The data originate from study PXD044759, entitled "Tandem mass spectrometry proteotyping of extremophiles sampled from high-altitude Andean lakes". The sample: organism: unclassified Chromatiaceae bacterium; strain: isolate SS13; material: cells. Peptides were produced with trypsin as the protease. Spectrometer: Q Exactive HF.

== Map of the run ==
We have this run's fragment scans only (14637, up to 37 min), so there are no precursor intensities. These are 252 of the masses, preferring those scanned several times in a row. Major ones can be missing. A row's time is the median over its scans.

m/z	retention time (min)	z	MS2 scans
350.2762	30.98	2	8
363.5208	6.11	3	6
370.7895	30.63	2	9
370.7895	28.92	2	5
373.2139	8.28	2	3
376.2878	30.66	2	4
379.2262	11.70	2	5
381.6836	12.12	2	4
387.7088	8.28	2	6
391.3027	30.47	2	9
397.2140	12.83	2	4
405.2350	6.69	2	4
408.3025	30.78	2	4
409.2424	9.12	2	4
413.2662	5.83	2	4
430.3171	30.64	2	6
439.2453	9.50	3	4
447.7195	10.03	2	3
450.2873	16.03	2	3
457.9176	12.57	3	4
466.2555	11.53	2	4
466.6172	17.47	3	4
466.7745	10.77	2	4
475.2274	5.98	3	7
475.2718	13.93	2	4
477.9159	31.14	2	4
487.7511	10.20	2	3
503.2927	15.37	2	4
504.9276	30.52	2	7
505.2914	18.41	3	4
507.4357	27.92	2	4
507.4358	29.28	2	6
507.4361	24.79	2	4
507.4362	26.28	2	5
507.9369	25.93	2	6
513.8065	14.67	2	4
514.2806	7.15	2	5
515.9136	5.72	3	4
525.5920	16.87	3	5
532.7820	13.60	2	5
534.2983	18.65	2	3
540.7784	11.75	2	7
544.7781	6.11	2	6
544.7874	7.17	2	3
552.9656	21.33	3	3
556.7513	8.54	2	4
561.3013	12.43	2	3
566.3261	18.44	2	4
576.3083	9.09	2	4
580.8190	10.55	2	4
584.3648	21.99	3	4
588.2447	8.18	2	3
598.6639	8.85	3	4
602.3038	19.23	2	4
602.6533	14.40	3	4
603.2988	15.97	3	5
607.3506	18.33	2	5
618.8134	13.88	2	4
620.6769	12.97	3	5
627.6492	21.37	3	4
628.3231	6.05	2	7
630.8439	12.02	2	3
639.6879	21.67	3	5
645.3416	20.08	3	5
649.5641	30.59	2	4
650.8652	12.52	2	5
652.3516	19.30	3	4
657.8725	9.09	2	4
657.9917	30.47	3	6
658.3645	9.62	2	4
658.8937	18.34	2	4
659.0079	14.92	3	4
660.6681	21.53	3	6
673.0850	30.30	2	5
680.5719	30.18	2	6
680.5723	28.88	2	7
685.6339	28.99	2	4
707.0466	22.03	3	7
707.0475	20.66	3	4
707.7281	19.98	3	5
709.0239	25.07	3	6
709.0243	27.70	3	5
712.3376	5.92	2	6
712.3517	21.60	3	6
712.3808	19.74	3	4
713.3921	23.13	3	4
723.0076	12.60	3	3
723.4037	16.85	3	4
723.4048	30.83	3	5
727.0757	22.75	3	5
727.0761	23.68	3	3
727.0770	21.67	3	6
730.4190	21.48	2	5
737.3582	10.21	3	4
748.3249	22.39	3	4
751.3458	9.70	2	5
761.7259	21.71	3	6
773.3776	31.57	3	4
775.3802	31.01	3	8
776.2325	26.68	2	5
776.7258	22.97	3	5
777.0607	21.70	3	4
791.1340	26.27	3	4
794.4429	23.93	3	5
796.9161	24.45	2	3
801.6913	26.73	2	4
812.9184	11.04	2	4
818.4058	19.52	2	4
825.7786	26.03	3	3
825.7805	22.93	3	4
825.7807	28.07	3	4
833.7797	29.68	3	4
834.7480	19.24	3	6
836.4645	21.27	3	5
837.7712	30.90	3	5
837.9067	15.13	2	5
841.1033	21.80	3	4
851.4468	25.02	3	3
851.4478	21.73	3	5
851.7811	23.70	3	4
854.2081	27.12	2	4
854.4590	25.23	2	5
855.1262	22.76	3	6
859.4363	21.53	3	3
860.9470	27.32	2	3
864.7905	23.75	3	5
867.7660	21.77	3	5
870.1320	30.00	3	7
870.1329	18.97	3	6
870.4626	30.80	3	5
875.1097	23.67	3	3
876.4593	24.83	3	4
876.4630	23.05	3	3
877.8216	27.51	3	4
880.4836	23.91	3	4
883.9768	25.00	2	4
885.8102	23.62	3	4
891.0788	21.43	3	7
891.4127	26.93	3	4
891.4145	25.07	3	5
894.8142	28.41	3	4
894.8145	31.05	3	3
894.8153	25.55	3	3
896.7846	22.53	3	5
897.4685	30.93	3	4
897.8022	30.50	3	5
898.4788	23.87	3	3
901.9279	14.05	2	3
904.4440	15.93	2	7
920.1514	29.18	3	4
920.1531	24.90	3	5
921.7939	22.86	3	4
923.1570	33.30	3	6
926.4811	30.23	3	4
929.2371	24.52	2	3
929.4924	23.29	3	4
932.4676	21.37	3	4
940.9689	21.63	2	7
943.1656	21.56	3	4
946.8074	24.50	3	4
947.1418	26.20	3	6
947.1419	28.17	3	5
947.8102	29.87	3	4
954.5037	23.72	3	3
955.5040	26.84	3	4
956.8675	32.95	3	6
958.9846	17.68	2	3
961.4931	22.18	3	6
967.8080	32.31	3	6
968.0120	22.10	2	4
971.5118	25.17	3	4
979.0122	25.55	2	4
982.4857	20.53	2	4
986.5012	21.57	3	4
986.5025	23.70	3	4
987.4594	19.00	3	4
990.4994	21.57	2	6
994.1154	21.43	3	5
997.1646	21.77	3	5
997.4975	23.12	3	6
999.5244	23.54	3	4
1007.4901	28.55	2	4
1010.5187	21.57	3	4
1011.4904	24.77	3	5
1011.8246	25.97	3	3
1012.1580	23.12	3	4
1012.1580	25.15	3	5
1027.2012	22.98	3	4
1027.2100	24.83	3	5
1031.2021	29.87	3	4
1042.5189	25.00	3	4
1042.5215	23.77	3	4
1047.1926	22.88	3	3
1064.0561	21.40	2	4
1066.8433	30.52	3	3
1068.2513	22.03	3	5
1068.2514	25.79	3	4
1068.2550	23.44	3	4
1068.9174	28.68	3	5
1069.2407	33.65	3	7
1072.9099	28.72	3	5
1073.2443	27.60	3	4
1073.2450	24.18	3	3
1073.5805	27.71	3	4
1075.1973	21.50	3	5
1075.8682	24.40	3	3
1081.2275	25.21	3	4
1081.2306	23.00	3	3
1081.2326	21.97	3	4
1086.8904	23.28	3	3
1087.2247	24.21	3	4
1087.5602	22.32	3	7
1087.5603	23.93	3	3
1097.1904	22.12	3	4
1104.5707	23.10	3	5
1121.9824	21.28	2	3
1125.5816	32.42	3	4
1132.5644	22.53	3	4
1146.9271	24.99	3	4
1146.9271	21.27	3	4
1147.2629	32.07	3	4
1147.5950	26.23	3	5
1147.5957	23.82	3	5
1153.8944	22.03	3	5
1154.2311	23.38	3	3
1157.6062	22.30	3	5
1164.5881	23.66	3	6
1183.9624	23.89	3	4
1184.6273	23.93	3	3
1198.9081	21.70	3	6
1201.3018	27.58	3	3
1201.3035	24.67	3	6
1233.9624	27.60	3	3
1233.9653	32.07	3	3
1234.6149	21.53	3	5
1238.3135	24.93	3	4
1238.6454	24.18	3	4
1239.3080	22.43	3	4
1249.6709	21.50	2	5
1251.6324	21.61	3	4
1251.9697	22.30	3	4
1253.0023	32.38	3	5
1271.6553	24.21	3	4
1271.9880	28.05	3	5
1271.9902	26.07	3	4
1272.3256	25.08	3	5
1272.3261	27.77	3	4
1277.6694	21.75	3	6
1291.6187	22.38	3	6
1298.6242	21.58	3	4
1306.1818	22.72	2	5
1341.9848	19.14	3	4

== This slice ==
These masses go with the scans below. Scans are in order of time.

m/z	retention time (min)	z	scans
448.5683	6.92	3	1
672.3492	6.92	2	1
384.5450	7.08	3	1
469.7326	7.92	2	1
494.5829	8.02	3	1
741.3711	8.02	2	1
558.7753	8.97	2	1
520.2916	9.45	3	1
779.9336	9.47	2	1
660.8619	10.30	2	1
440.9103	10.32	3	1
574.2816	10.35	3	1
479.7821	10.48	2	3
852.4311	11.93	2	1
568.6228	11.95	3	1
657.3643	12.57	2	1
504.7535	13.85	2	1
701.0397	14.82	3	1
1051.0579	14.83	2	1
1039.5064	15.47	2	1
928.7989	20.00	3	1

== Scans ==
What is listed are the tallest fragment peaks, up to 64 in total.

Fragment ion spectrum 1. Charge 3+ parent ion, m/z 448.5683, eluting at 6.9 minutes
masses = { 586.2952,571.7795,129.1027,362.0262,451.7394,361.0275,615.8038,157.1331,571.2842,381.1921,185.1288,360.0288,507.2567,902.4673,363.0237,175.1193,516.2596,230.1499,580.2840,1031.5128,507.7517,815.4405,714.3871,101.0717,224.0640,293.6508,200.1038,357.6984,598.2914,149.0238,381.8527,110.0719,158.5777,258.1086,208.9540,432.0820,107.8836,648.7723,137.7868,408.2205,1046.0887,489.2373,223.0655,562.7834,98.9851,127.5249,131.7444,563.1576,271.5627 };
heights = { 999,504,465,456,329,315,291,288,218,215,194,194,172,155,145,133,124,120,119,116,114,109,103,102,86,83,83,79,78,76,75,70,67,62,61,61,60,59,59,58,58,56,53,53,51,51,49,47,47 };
Marked peaks: imm Q = 101.0717 | a2 = 157.1331 | y1 = 175.1193 | b2 = 185.1288 | int. AQ = 200.1038 | int. TK = 230.1499 | int. QE = 258.1086 | y5^2 = 293.6508 | y6^2 = 357.6984 | y7^2 = 408.2205 | y8^2 = 451.7394 | y4 = 489.2373 | y9-18^2 = 507.2567 | y9-17^2 = 507.7517 | y9^2 = 516.2596 | y10-18^2 = 571.2842 | y10-17^2 = 571.7795 | y10^2 = 580.2840 | y5 = 586.2952 | y11^2 = 615.8038 | y6 = 714.3871 | y7 = 815.4405 | y8 = 902.4673 | y9 = 1031.5128
Candidate: LAQESTKPDAQR - very high, 99%

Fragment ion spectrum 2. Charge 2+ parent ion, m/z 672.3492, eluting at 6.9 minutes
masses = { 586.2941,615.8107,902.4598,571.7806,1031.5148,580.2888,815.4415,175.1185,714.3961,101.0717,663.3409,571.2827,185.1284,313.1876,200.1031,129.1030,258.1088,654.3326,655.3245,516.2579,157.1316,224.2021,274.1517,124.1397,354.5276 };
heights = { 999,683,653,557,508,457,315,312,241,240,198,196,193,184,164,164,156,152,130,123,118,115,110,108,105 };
The same neutral mass as scan 1, in a different charge state and at about the same time. The peaks in common include that scan's y5, y6, y7, y8, y9, y9^2, y10^2 and y11^2.
Marked peaks: imm Q = 101.0717 | a2 = 157.1316 | y1 = 175.1185 | b2 = 185.1284 | int. AQ = 200.1031 | int. QE = 258.1088 | b3 = 313.1876 | y9^2 = 516.2579 | y10-18^2 = 571.2827 | y10-17^2 = 571.7806 | y10^2 = 580.2888 | y5 = 586.2941 | y11^2 = 615.8107 | precursor-18^2 = 663.3409 | y6 = 714.3961 | y7 = 815.4415 | y8 = 902.4598 | y9 = 1031.5148
Candidate: LAQESTKPDAQR - very high, 99%

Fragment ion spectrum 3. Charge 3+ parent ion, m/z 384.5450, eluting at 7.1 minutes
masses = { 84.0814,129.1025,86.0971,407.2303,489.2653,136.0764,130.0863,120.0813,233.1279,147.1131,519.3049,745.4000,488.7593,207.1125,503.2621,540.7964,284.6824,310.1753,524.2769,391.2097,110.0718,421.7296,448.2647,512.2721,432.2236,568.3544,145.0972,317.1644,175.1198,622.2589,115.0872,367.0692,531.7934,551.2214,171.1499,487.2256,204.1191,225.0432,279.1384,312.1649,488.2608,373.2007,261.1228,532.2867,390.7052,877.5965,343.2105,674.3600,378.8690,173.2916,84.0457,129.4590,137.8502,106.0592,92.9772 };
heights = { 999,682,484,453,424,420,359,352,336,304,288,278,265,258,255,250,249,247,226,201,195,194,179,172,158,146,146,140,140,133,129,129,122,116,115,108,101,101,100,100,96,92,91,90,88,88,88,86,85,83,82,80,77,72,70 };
Marked peaks: imm E-18 = 84.0457 | imm K-17 = 84.0814 | y1-18 = 129.1025 | y1-17 = 130.0863 | imm Y = 136.0764 | y1 = 147.1131 | y3^2 = 204.1191 | a2 = 207.1125 | y2 = 310.1753 | y5^2 = 317.1644 | b6^2 = 373.2007 | precursor-17^3 = 378.8690 | b3 = 391.2097 | y3 = 407.2303 | b7^2 = 421.7296 | int. YRK = 448.2647 | b8^2 = 503.2621 | b4 = 519.3049 | y8-18^2 = 531.7934 | y8-17^2 = 532.2867 | y8^2 = 540.7964 | b6 = 745.4000
Candidate: AYRKPEPYK - very high, 99%

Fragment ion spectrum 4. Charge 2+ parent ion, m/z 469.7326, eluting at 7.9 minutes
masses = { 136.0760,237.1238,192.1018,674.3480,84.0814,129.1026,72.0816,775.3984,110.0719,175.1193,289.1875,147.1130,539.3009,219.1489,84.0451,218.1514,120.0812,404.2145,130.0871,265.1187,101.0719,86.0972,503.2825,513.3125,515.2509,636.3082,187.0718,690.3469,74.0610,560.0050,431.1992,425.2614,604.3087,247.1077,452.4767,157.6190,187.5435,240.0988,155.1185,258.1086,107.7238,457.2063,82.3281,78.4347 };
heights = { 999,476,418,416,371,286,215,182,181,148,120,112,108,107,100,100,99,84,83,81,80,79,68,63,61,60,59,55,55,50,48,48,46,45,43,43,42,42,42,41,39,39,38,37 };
Marked peaks: imm V = 72.0816 | imm T = 74.0610 | imm K-17 = 84.0814 | y1-18 = 129.1026 | y1-17 = 130.0871 | imm Y = 136.0760 | y1 = 147.1130 | int. DA = 187.0718 | y2 = 218.1514 | a2 = 237.1238 | b2-18 = 247.1077 | int. DAA = 258.1086 | b2 = 265.1187 | y3 = 289.1875 | y4 = 404.2145 | y5 = 503.2825 | y7 = 674.3480 | y8 = 775.3984
Candidate: YTGNVDAAK - very high, 99%

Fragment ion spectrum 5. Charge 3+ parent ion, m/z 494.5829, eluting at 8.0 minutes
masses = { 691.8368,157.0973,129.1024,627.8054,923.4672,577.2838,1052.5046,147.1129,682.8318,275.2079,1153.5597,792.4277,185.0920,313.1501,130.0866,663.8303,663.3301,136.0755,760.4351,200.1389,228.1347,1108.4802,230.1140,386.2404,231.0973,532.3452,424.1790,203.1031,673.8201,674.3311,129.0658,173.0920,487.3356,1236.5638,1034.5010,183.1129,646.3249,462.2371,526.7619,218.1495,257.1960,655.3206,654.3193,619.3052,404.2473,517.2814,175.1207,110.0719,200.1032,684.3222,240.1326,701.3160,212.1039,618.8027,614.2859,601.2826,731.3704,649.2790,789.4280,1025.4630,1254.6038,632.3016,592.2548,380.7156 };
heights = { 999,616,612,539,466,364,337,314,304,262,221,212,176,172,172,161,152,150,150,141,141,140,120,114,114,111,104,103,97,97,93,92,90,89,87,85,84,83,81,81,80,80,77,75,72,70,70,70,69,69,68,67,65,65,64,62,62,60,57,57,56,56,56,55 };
Marked peaks: int. GA = 129.0658 | a2 = 129.1024 | y1-17 = 130.0866 | y1 = 147.1129 | b2 = 157.0973 | int. AT = 173.0920 | int. TT-18 = 185.0920 | a3 = 200.1389 | int. TT = 203.1031 | int. GAT-18 = 212.1039 | b3 = 228.1347 | int. GAT = 230.1140 | int. TE = 231.0973 | y2-18 = 257.1960 | y2 = 275.2079 | y3-18 = 386.2404 | y3 = 404.2473 | y7^2 = 462.2371 | int. MKEK = 517.2814 | y8^2 = 526.7619 | y4 = 532.3452 | y9^2 = 577.2838 | y10-18^2 = 618.8027 | y10-18^2 M+1 = 619.3052 | y10^2 = 627.8054 | y11-18^2 = 654.3193 | y11^2 = 663.3301 | y11^2 M+1 = 663.8303 | y12-18^2 = 682.8318 | y12^2 = 691.8368 | y6 = 792.4277 | y7 = 923.4672 | y8-18 = 1034.5010 | y8 = 1052.5046 | y9 = 1153.5597 | y10 = 1254.6038
Candidate: VGATTEMEMKEKK - very high, 99%

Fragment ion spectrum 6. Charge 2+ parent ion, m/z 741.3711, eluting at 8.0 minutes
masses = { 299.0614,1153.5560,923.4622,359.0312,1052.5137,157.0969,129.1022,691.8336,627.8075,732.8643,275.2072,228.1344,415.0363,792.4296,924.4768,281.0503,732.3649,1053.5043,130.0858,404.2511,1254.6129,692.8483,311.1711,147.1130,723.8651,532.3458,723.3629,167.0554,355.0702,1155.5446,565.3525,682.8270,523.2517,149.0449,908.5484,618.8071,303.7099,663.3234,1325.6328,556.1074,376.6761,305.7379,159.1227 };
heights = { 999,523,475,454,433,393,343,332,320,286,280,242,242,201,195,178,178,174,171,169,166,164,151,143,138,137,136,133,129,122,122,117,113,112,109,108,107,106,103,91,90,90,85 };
Same neutral mass as scan 5, at another charge and at about the same time. Recurring here: that scan's y6, y7, y8, y9, y10, y10^2, y11^2 and y12^2.
Marked peaks: a2 = 129.1022 | y1-17 = 130.0858 | y1 = 147.1130 | b2 = 157.0969 | b3 = 228.1344 | y2 = 275.2072 | b4-18 = 311.1711 | y3 = 404.2511 | y4 = 532.3458 | y10-18^2 = 618.8071 | y10^2 = 627.8075 | y11^2 = 663.3234 | y12-18^2 = 682.8270 | y12^2 = 691.8336 | precursor-18^2 = 732.3649 | precursor-17^2 = 732.8643 | y6 = 792.4296 | y7 = 923.4622 | y8 = 1052.5137 | y9 = 1153.5560 | y10 = 1254.6129 | y11 = 1325.6328
Candidate: VGATTEMEMKEKK - very high, 99%

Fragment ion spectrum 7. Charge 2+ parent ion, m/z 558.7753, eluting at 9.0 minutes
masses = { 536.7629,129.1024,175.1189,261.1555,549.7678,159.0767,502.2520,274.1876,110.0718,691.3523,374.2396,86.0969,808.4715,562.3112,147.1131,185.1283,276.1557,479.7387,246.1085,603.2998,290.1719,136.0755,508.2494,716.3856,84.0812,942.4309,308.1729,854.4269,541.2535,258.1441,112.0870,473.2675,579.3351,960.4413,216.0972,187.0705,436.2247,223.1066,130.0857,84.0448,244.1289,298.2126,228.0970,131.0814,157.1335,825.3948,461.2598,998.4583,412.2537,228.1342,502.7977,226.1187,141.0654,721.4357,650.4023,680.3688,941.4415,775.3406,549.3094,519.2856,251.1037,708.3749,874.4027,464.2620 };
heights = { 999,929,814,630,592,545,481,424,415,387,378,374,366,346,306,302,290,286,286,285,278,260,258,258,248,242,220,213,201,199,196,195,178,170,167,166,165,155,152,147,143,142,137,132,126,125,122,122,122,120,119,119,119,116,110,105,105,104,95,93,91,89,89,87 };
Marked peaks: imm E-18 = 84.0448 | imm R-17 = 112.0870 | a2 = 131.0814 | imm Y = 136.0755 | b2-18 = 141.0654 | b2 = 159.0767 | y1 = 175.1189 | b3-18 = 228.0970 | b3 = 246.1085 | y4^2 = 290.1719 | y6^2 = 436.2247 | y3-17 = 461.2598 | y7^2 = 479.7387 | y8^2 = 508.2494 | precursor-18^2 = 549.7678 | y4-17 = 562.3112 | y4 = 579.3351 | y5-17 = 691.3523 | y5 = 708.3749 | y7-17 = 941.4415 | b8 = 942.4309
Candidate: TGSYETFRR - high, 95%

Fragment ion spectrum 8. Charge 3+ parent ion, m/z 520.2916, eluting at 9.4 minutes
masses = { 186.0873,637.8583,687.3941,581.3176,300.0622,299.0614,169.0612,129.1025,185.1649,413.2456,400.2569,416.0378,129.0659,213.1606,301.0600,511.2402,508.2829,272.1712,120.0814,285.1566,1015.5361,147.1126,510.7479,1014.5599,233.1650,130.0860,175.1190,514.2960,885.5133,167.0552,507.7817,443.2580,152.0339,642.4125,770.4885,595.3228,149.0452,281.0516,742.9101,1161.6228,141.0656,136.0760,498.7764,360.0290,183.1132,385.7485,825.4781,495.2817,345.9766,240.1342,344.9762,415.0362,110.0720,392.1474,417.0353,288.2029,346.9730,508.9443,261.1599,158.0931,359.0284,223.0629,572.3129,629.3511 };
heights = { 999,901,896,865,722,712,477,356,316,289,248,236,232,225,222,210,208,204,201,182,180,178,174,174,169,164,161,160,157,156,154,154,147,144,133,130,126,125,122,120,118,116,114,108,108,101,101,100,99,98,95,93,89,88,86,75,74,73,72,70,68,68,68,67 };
Marked peaks: imm F = 120.0814 | y1-18 = 129.1025 | y1-17 = 130.0860 | y1 = 147.1126 | a2 = 158.0931 | b2-17 = 169.0612 | int. VL-28 = 185.1649 | b2 = 186.0873 | int. VL = 213.1606 | int. LF-28 = 233.1650 | int. LF = 261.1599 | b3 = 285.1566 | y7^2 = 385.7485 | int. FED = 392.1474 | y4 = 400.2569 | y8^2 = 443.2580 | y9-18^2 = 498.7764 | y9^2 = 507.7817 | y5 = 514.2960 | y10-18^2 = 572.3129 | y10^2 = 581.3176 | y11-17^2 = 629.3511 | y11^2 = 637.8583 | y12^2 = 687.3941 | y13-17^2 = 742.9101 | y7 = 770.4885 | y8 = 885.5133 | y9 = 1014.5599 | y10 = 1161.6228
Candidate: GQVLFEDKKNPGVK - high, 90%; alternatively GQVIFEDKKNPGVK - very low, 10%

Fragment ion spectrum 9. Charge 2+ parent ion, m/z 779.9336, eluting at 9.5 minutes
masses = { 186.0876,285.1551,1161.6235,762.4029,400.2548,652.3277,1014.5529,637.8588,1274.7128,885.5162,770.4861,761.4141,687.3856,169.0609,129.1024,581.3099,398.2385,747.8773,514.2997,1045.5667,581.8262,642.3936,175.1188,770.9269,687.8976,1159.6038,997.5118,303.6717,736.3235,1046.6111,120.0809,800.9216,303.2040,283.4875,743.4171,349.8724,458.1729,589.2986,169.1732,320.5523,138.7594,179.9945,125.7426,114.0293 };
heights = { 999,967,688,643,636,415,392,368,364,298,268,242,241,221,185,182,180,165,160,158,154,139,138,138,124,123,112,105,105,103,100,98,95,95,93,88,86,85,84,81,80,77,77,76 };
Same neutral mass as scan 8, in a different charge state and at about the same time. Recurring here: that scan's y5, y7, y8, y9, y10, y10^2, y11^2 and y12^2.
Marked peaks: imm F = 120.0809 | y1-18 = 129.1024 | b2-17 = 169.0609 | b2 = 186.0876 | b3 = 285.1551 | y3 = 303.2040 | b4 = 398.2385 | y4 = 400.2548 | y5 = 514.2997 | y10^2 = 581.3099 | y11^2 = 637.8588 | y6 = 642.3936 | y12^2 = 687.3856 | y7 = 770.4861 | precursor-18^2 = 770.9269 | y8 = 885.5162 | y9-17 = 997.5118 | y9 = 1014.5529 | b9 = 1045.5667 | b10 = 1159.6038 | y10 = 1161.6235 | y11 = 1274.7128
Candidate: GQVLFEDKKNPGVK - high, 90%; alternatively GQVIFEDKKNPGVK - very low, 10%

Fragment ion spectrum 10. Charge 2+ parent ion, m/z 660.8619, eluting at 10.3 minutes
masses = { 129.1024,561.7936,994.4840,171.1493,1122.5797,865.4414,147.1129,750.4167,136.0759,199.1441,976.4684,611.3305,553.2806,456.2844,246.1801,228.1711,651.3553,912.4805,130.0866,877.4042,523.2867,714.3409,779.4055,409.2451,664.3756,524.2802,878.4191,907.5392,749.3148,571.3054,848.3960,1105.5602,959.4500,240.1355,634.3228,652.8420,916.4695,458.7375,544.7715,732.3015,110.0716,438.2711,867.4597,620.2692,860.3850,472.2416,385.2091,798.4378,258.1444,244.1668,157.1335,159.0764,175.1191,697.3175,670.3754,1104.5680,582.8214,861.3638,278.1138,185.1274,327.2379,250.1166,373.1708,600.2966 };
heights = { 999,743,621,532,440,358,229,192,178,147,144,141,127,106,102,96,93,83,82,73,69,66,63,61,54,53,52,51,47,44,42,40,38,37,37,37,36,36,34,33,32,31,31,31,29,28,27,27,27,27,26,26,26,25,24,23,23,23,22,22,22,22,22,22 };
Marked peaks: y1-18 = 129.1024 | y1-17 = 130.0866 | imm Y = 136.0759 | y1 = 147.1129 | a2 = 171.1493 | b2 = 199.1441 | y2-18 = 228.1711 | int. KE-18 = 240.1355 | y2 = 246.1801 | int. NY-28 = 250.1166 | int. KE = 258.1444 | int. NY = 278.1138 | b3 = 327.2379 | int. KED = 373.1708 | y3 = 409.2451 | b4-18 = 438.2711 | b4 = 456.2844 | int. VKED = 472.2416 | y4 = 523.2867 | y9-17^2 = 553.2806 | y9^2 = 561.7936 | b5 = 571.3054 | y10^2 = 611.3305 | y5-17 = 634.3228 | y5 = 651.3553 | b6 = 670.3754 | y6 = 750.4167 | b7 = 798.4378 | y7 = 865.4414 | b8 = 912.4805 | y8-18 = 976.4684 | y8 = 994.4840 | y9-18 = 1104.5680 | y9-17 = 1105.5602 | y9 = 1122.5797
Candidate: VVKEDVQNYVK - very high, 99%

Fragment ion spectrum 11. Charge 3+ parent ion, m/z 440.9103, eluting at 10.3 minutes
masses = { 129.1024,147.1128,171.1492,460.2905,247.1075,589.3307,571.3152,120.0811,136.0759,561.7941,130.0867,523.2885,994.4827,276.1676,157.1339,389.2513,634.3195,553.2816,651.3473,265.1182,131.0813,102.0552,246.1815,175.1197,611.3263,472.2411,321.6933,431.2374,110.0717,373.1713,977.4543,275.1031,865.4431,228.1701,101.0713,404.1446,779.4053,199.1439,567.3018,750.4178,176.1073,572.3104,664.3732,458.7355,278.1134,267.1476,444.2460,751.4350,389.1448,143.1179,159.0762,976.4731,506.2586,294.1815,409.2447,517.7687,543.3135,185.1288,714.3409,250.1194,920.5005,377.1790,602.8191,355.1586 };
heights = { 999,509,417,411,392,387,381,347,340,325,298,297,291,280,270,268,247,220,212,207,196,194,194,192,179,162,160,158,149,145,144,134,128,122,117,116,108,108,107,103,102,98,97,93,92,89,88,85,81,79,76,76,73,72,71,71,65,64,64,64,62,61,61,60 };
The same neutral mass as scan 10, in a different charge state and at about the same time. Recurring here: that scan's y3, y4, y5, y6, y7, y8, y9^2 and y10^2.
Marked peaks: imm Q = 101.0713 | imm E = 102.0552 | y1-18 = 129.1024 | y1-17 = 130.0867 | imm Y = 136.0759 | y1 = 147.1128 | a2 = 171.1492 | b2 = 199.1439 | y2-18 = 228.1701 | y2 = 246.1815 | int. KED = 373.1713 | y3 = 409.2447 | int. VKED = 472.2411 | y4-17 = 506.2586 | y4 = 523.2885 | a5 = 543.3135 | y9-17^2 = 553.2816 | y9^2 = 561.7941 | b5 = 571.3152 | y10-17^2 = 602.8191 | y10^2 = 611.3263 | y5-17 = 634.3195 | y5 = 651.3473 | y6 = 750.4178 | y7 = 865.4431 | y8-18 = 976.4731 | y8-17 = 977.4543 | y8 = 994.4827
Candidate: VVKEDVQNYVK - very high, 99%

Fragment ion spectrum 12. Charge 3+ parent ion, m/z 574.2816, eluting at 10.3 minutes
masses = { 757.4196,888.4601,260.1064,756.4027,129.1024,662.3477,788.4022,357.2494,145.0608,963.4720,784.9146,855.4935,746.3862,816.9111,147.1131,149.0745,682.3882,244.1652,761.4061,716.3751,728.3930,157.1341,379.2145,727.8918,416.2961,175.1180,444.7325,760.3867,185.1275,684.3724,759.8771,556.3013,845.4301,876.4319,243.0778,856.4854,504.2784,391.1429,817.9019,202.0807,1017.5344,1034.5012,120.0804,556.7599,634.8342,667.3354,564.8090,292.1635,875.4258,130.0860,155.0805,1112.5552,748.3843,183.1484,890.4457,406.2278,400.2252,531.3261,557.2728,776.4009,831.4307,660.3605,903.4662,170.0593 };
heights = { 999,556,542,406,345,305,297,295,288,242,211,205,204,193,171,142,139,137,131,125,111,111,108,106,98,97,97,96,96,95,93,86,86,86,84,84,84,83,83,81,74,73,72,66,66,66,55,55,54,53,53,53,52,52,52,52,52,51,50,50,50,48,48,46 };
Marked peaks: imm F = 120.0804 | y1-18 = 129.1024 | y1-17 = 130.0860 | b2 = 145.0608 | y1 = 147.1131 | b3 = 202.0807 | y3 = 357.2494 | y4 = 504.2784 | y7-64 = 682.3882 | y13-64^2 = 684.3724 | y13^2 = 716.3751 | y7 = 746.3862 | y15-64^2 = 756.4027 | y16-64^2 = 784.9146 | y15^2 = 788.4022 | y16^2 = 816.9111 | b9 = 845.4301 | y8 = 875.4258 | y8 M+1 = 876.4319
Candidate: SGGSVRPGFEGGQM(ox)PLK with an M+1 precursor - high, 85%; alternatively another sequence or form - very low, 15%

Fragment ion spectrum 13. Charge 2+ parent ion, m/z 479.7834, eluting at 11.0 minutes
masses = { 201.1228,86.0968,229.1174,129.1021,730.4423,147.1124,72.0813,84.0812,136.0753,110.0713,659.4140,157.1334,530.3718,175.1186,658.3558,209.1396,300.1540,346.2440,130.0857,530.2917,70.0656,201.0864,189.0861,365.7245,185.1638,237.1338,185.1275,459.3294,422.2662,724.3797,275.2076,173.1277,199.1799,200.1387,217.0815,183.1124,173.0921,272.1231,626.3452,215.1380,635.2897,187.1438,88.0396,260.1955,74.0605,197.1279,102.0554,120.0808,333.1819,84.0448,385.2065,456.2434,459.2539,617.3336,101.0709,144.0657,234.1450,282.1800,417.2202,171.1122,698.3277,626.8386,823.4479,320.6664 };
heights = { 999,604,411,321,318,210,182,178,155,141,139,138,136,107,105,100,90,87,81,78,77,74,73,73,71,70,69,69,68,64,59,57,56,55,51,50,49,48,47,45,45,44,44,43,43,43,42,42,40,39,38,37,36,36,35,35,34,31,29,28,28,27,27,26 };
Marked peaks: imm E-18 = 84.0448 | imm K-17 = 84.0812 | imm L/I = 86.0968 | a1 = 88.0396 | imm E = 102.0554 | y1-18 = 129.1021 | y1-17 = 130.0857 | y1 = 147.1124 | int. LA-28 = 157.1334 | int. AE-28 = 173.0921 | int. LA = 185.1275 | int. AK = 200.1387 | int. AE = 201.0864 | a2 = 201.1228 | b2 = 229.1174 | int. AEA = 272.1231 | y2 = 275.2076 | b3 = 300.1540 | y3 = 346.2440 | y7^2 = 365.7245 | int. LAEA = 385.2065 | y8^2 = 422.2662 | y4 = 459.3294 | y5 = 530.3718 | y6 = 659.4140 | y7 = 730.4423
Candidate: DLAEAIAKK - very high, 99%

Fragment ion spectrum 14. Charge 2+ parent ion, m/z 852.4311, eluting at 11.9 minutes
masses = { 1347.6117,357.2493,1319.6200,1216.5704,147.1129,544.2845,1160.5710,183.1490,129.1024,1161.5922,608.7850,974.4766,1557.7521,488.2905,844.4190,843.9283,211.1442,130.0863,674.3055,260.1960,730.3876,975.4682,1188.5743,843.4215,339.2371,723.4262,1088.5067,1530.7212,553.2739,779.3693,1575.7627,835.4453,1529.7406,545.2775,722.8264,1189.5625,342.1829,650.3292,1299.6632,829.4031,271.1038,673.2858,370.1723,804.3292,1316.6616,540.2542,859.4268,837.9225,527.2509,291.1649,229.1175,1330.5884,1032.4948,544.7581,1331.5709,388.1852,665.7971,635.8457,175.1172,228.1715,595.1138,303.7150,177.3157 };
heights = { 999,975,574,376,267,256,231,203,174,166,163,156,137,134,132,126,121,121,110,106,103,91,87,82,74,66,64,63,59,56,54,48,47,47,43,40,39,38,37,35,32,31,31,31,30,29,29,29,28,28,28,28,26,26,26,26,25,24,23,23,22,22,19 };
Marked peaks: y1-18 = 129.1024 | y1-17 = 130.0863 | y1 = 147.1129 | int. PL-28 = 183.1490 | int. PL = 211.1442 | y2 = 260.1960 | b4-18 = 271.1038 | y3-18 = 339.2371 | int. MPL = 342.1829 | y3 = 357.2493 | b5-18 = 370.1723 | b5 = 388.1852 | y4 = 488.2905 | b6-17 = 527.2509 | b6 = 544.2845 | b12^2 = 544.7581 | b13^2 = 608.7850 | y12-17^2 = 650.3292 | b14-17^2 = 665.7971 | b14^2 = 674.3055 | b15^2 = 722.8264 | y7 = 730.3876 | b16^2 = 779.3693 | precursor-18^2 = 843.4215 | precursor-17^2 = 843.9283 | y8 = 859.4268 | b10 = 974.4766 | b12 = 1088.5067 | y11 = 1160.5710 | a13 = 1188.5743 | b13 = 1216.5704 | y12-17 = 1299.6632 | y12 = 1316.6616 | a14 = 1319.6200 | b14-17 = 1330.5884 | b14 = 1347.6117 | a16 = 1529.7406 | b16 = 1557.7521
Candidate: SGGSVRPGFEGGQMPLK - very high, 99%

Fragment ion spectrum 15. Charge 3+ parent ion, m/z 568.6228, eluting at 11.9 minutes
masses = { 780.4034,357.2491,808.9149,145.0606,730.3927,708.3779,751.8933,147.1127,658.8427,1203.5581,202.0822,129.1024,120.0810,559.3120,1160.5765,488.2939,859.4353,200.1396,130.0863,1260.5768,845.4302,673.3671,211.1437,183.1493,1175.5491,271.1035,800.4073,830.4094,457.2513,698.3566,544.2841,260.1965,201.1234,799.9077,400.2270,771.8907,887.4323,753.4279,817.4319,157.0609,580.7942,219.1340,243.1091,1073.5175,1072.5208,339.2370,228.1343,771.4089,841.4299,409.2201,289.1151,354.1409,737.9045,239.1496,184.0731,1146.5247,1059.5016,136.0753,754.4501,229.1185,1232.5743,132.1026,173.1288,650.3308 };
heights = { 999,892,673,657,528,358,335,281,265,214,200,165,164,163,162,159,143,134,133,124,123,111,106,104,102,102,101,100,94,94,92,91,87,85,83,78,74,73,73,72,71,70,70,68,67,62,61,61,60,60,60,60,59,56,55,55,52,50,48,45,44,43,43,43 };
Same neutral mass as scan 14, in a different charge state and at about the same time. Recurring here: scan 14's b6, y1, y2, y3, y4, y7, y8 and y11.
Marked peaks: imm F = 120.0810 | y1-18 = 129.1024 | y1-17 = 130.0863 | b2 = 145.0606 | y1 = 147.1127 | int. PL-28 = 183.1493 | b3-18 = 184.0731 | b3 = 202.0822 | int. PL = 211.1437 | int. GGQ = 243.1091 | y2 = 260.1965 | b4-18 = 271.1035 | b4 = 289.1151 | y3-18 = 339.2370 | y3 = 357.2491 | int. GSVR = 400.2270 | y4 = 488.2939 | b6 = 544.2841 | y11^2 = 580.7942 | y12-17^2 = 650.3308 | y12^2 = 658.8427 | y6 = 673.3671 | b8 = 698.3566 | y13^2 = 708.3779 | y7 = 730.3927 | y14^2 = 751.8933 | y15-17^2 = 771.8907 | y15^2 = 780.4034 | y16-18^2 = 799.9077 | y16-17^2 = 800.4073 | y16^2 = 808.9149 | a9 = 817.4319 | y8-18 = 841.4299 | b9 = 845.4302 | y8 = 859.4353 | y11 = 1160.5765
Candidate: SGGSVRPGFEGGQMPLK - very high, 99%

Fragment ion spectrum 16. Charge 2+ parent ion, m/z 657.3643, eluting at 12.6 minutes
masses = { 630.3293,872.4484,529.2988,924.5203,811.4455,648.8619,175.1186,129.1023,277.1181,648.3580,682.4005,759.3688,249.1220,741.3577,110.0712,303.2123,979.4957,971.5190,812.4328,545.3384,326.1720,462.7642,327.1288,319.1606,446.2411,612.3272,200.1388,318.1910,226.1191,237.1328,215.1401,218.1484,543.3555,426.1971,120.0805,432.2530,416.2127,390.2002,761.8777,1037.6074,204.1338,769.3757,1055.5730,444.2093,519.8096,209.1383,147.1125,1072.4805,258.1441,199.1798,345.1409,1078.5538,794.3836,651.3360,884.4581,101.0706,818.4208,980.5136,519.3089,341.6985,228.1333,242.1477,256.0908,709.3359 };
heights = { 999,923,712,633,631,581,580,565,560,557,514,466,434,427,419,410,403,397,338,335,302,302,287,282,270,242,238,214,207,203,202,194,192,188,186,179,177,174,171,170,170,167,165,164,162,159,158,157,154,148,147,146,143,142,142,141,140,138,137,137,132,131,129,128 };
Marked peaks: imm H = 110.0712 | imm F = 120.0805 | y1 = 175.1186 | a2 = 249.1220 | b2 = 277.1181 | y2 = 303.2123 | y5^2 = 341.6985 | b3 = 390.2002 | y3 = 432.2530 | y7^2 = 462.7642 | y8^2 = 519.3089 | y8^2 M+1 = 519.8096 | y4 = 545.3384 | precursor-18^2 = 648.3580 | precursor-18^2 M+1 = 648.8619 | y5 = 682.4005 | b6 = 769.3757 | y6 = 811.4455 | y7 = 924.5203 | y8 = 1037.6074
Candidate: EFILEHIEKR - very high, 99%

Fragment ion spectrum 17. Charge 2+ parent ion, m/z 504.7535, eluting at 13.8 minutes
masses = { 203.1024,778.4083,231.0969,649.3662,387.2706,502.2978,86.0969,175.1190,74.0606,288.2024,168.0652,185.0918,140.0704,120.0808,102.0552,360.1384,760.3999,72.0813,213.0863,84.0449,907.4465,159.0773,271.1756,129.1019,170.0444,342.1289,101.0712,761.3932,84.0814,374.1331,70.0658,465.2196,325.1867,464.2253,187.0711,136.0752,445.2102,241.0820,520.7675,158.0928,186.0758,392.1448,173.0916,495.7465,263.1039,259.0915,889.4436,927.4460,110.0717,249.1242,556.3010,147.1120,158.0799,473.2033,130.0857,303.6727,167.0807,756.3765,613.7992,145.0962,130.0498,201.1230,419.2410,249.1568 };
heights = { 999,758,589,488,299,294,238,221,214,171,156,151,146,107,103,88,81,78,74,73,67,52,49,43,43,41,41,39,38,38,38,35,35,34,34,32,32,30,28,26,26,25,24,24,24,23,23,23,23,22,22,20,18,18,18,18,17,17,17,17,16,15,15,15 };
Marked peaks: imm V = 72.0813 | a1 = 74.0606 | imm E-18 = 84.0449 | imm L/I = 86.0969 | imm E = 102.0552 | imm F = 120.0808 | y1-17 = 158.0928 | y1 = 175.1190 | a2 = 203.1024 | b2-18 = 213.0863 | b2 = 231.0969 | int. EE-18 = 241.0820 | int. EE = 259.0915 | int. FD = 263.1039 | y2-17 = 271.1756 | y2 = 288.2024 | y5^2 = 325.1867 | b3-18 = 342.1289 | b3 = 360.1384 | int. EFD-18 = 374.1331 | y3 = 387.2706 | int. EFD = 392.1448 | precursor-18^2 = 495.7465 | y4 = 502.2978 | y5 = 649.3662 | y6-18 = 760.3999 | y6 = 778.4083 | y7-18 = 889.4436 | y7 = 907.4465
Candidate: TEEFDVIR - very high, 99%
Probable co-eluting peptide: ATIGEIGNAEHMLR, 3+, precursor 504.59. Ions: b2 = 173.0916 | y3 = 419.2410 | y4 = 556.3010 | y6 = 756.3765 | y8 = 927.4460

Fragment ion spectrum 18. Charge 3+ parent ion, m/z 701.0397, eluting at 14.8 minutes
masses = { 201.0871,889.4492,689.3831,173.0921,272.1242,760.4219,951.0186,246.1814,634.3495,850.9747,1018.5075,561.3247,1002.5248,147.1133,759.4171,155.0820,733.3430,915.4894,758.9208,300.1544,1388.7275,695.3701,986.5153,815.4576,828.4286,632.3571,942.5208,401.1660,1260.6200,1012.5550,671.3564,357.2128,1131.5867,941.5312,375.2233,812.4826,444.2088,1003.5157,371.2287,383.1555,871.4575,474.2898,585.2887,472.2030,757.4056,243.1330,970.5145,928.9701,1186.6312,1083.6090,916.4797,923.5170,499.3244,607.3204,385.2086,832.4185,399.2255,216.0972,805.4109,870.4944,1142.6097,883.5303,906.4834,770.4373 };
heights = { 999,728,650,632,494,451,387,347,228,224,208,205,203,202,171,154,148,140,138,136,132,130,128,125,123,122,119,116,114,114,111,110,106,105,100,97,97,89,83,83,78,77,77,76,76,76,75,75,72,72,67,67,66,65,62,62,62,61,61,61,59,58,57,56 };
Marked peaks: y1 = 147.1133 | a2 = 173.0921 | b2 = 201.0871 | int. GAS = 216.0972 | int. EL = 243.1330 | y2 = 246.1814 | b3 = 272.1242 | y3-18 = 357.2128 | int. KEL = 371.2287 | y3 = 375.2233 | b4-18 = 383.1555 | int. AEAL = 385.2086 | b4 = 401.1660 | a5 = 444.2088 | b5 = 472.2030 | y4 = 474.2898 | int. LKKE = 499.3244 | y5 = 561.3247 | b6 = 585.2887 | y6 = 632.3571 | y18^3 = 634.3495 | b12^2 = 671.3564 | y7 = 689.3831 | precursor-17^3 = 695.3701 | y14^2 = 758.9208 | y14^2 M+1 = 759.4171 | y8 = 760.4219 | b16-18^2 = 805.4109 | y15^2 = 815.4576 | y16^2 = 850.9747 | y9-18 = 871.4575 | y17-18^2 = 906.4834 | y17^2 = 915.4894 | a9 = 942.5208 | y18^2 = 951.0186 | b9 = 970.5145 | y10 = 1018.5075 | b10 = 1083.6090 | y11 = 1131.5867 | y12 = 1260.6200 | y13 = 1388.7275
Candidate: AEAEALKKELEEAGASVEVK - very high, 99%

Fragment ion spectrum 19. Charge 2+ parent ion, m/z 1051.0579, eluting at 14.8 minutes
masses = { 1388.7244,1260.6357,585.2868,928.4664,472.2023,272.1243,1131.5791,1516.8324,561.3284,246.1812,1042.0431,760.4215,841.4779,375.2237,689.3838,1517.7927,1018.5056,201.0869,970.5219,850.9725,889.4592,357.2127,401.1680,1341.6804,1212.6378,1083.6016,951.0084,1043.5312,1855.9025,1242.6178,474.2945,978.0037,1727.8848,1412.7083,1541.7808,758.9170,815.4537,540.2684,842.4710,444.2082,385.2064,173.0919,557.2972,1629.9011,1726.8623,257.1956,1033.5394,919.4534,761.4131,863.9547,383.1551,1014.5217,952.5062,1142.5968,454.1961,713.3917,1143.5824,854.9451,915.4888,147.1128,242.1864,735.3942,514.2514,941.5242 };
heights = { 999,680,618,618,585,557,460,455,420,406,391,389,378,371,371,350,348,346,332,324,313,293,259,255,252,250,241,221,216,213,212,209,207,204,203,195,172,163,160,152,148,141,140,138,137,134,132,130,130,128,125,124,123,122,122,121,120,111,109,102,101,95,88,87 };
Same neutral mass as scan 18, in a different charge state and at about the same time. The peaks in common include that scan's y11, y12, y13, y14^2, y15^2, y16^2, y17^2 and y18^2.
Marked peaks: y1 = 147.1128 | a2 = 173.0919 | b2 = 201.0869 | int. LK = 242.1864 | y2 = 246.1812 | int. KK = 257.1956 | b3 = 272.1243 | y3-18 = 357.2127 | y3 = 375.2237 | b4-18 = 383.1551 | int. AEAL = 385.2064 | b4 = 401.1680 | a5 = 444.2082 | b5-18 = 454.1961 | b5 = 472.2023 | y4 = 474.2945 | y11-18^2 = 557.2972 | y5 = 561.3284 | b6 = 585.2868 | y7 = 689.3838 | b7 = 713.3917 | y14^2 = 758.9170 | y8 = 760.4215 | y15^2 = 815.4537 | b8 = 841.4779 | y16-17^2 = 842.4710 | y16^2 = 850.9725 | b17-18^2 = 854.9451 | b17^2 = 863.9547 | y9 = 889.4592 | y17^2 = 915.4888 | b18-18^2 = 919.4534 | b18^2 = 928.4664 | y18^2 = 951.0084 | b9-18 = 952.5062 | b9 = 970.5219 | b19^2 = 978.0037 | y10 = 1018.5056 | precursor-18^2 = 1042.0431 | b10 = 1083.6016 | y11 = 1131.5791 | b11 = 1212.6378 | y12-18 = 1242.6178 | y12 = 1260.6357 | b12 = 1341.6804 | y13 = 1388.7244 | b13 = 1412.7083 | y14 = 1516.8324 | y15 = 1629.9011 | b17 = 1726.8623 | b18 = 1855.9025
Candidate: AEAEALKKELEEAGASVEVK - very high, 99%

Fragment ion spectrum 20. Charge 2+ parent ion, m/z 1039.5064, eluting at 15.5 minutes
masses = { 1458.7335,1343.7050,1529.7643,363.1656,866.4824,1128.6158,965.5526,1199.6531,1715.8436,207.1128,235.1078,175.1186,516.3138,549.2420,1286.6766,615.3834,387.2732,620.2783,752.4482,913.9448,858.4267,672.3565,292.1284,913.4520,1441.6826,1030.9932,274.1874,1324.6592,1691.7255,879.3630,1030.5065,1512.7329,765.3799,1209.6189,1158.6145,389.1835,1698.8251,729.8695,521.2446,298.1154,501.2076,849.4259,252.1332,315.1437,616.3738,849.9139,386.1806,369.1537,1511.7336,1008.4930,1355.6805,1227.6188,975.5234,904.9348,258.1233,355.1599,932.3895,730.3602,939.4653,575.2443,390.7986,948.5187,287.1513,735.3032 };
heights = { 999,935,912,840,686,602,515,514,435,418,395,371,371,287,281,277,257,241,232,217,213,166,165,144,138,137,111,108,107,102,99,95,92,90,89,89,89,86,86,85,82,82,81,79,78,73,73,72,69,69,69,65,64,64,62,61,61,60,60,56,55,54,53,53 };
Marked peaks: y1 = 175.1186 | a2 = 207.1128 | b2 = 235.1078 | int. WA = 258.1233 | y2 = 274.1874 | int. QW-28 = 287.1513 | int. YQ = 292.1284 | int. QW = 315.1437 | b3 = 363.1656 | int. QWA = 386.1806 | y3 = 387.2732 | int. QWAD = 501.2076 | y4 = 516.3138 | b4 = 549.2420 | y5 = 615.3834 | b5 = 620.2783 | y12^2 = 672.3565 | y13^2 = 729.8695 | b6 = 735.3032 | y15-18^2 = 849.4259 | y15-17^2 = 849.9139 | y15^2 = 858.4267 | y7 = 866.4824 | b8 = 879.3630 | y16-18^2 = 913.4520 | y16-17^2 = 913.9448 | b9-18 = 932.3895 | y8-17 = 948.5187 | y8 = 965.5526 | precursor-18^2 = 1030.5065 | precursor-17^2 = 1030.9932 | y9 = 1128.6158 | y10 = 1199.6531 | y11 = 1286.6766 | y12 = 1343.7050 | y13 = 1458.7335 | y14-17 = 1512.7329 | y14 = 1529.7643 | y15-17 = 1698.8251 | y15 = 1715.8436
Candidate: AYQWADGSAYVNHVELVR - very high, 99%

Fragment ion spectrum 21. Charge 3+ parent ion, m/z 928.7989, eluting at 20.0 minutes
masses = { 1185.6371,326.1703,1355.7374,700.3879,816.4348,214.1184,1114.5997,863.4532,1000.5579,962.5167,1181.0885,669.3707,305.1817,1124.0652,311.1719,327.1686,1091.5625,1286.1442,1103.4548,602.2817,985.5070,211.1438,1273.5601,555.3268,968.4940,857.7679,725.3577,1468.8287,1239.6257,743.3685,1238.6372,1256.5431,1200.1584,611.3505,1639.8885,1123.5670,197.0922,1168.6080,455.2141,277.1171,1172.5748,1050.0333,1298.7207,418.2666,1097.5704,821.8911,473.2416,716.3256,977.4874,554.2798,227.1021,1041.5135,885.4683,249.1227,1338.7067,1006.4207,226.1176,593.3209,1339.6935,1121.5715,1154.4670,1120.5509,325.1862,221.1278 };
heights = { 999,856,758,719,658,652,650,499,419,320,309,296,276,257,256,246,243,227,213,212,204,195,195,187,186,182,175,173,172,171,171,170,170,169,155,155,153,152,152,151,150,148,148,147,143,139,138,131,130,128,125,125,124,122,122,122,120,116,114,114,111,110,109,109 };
Marked peaks: b2-17 = 197.0922 | int. PI = 211.1438 | b2 = 214.1184 | int. FE-28 = 249.1227 | int. FE = 277.1171 | y3 = 305.1817 | b3 = 311.1719 | int. NPI = 325.1862 | int. PID = 326.1703 | y4 = 418.2666 | int. PIDF = 473.2416 | y5 = 555.3268 | y11^2 = 593.3209 | int. PIDFE = 602.2817 | y6 = 669.3707 | int. PIDFEN = 716.3256 | y7 = 816.4348 | y24^3 = 857.7679 | y19^2 = 985.5070 | y9 = 1000.5579 | y20-17^2 = 1041.5135 | y20^2 = 1050.0333 | y10-17 = 1097.5704 | y10 = 1114.5997 | y21^2 = 1123.5670 | y21^2 M+1 = 1124.0652 | y11-17 = 1168.6080 | y22-17^2 = 1172.5748 | y11 = 1185.6371 | y24^2 = 1286.1442 | y12 = 1298.7207 | y13-17 = 1338.7067 | y13 = 1355.7374 | y14 = 1468.8287 | y16 = 1639.8885
Candidate: VNPIDFENSEGNLGIANALFNHLSAK - very high, 99%

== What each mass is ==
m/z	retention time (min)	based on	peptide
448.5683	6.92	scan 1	LAQESTKPDAQR
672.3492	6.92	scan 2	LAQESTKPDAQR
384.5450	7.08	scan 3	AYRKPEPYK
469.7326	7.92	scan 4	YTGNVDAAK
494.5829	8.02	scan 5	VGATTEMEMKEKK
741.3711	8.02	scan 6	VGATTEMEMKEKK
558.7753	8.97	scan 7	TGSYETFRR
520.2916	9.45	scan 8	GQVLFEDKKNPGVK
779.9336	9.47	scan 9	GQVLFEDKKNPGVK
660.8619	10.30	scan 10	VVKEDVQNYVK
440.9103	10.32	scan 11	VVKEDVQNYVK
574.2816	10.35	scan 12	SGGSVRPGFEGGQM(ox)PLK with an M+1 precursor
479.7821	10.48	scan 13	DLAEAIAKK
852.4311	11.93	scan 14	SGGSVRPGFEGGQMPLK
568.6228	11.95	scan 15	SGGSVRPGFEGGQMPLK
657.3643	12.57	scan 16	EFILEHIEKR
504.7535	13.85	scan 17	TEEFDVIR
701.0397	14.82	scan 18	AEAEALKKELEEAGASVEVK
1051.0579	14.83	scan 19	AEAEALKKELEEAGASVEVK
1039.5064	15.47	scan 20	AYQWADGSAYVNHVELVR
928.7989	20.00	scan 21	VNPIDFENSEGNLGIANALFNHLSAK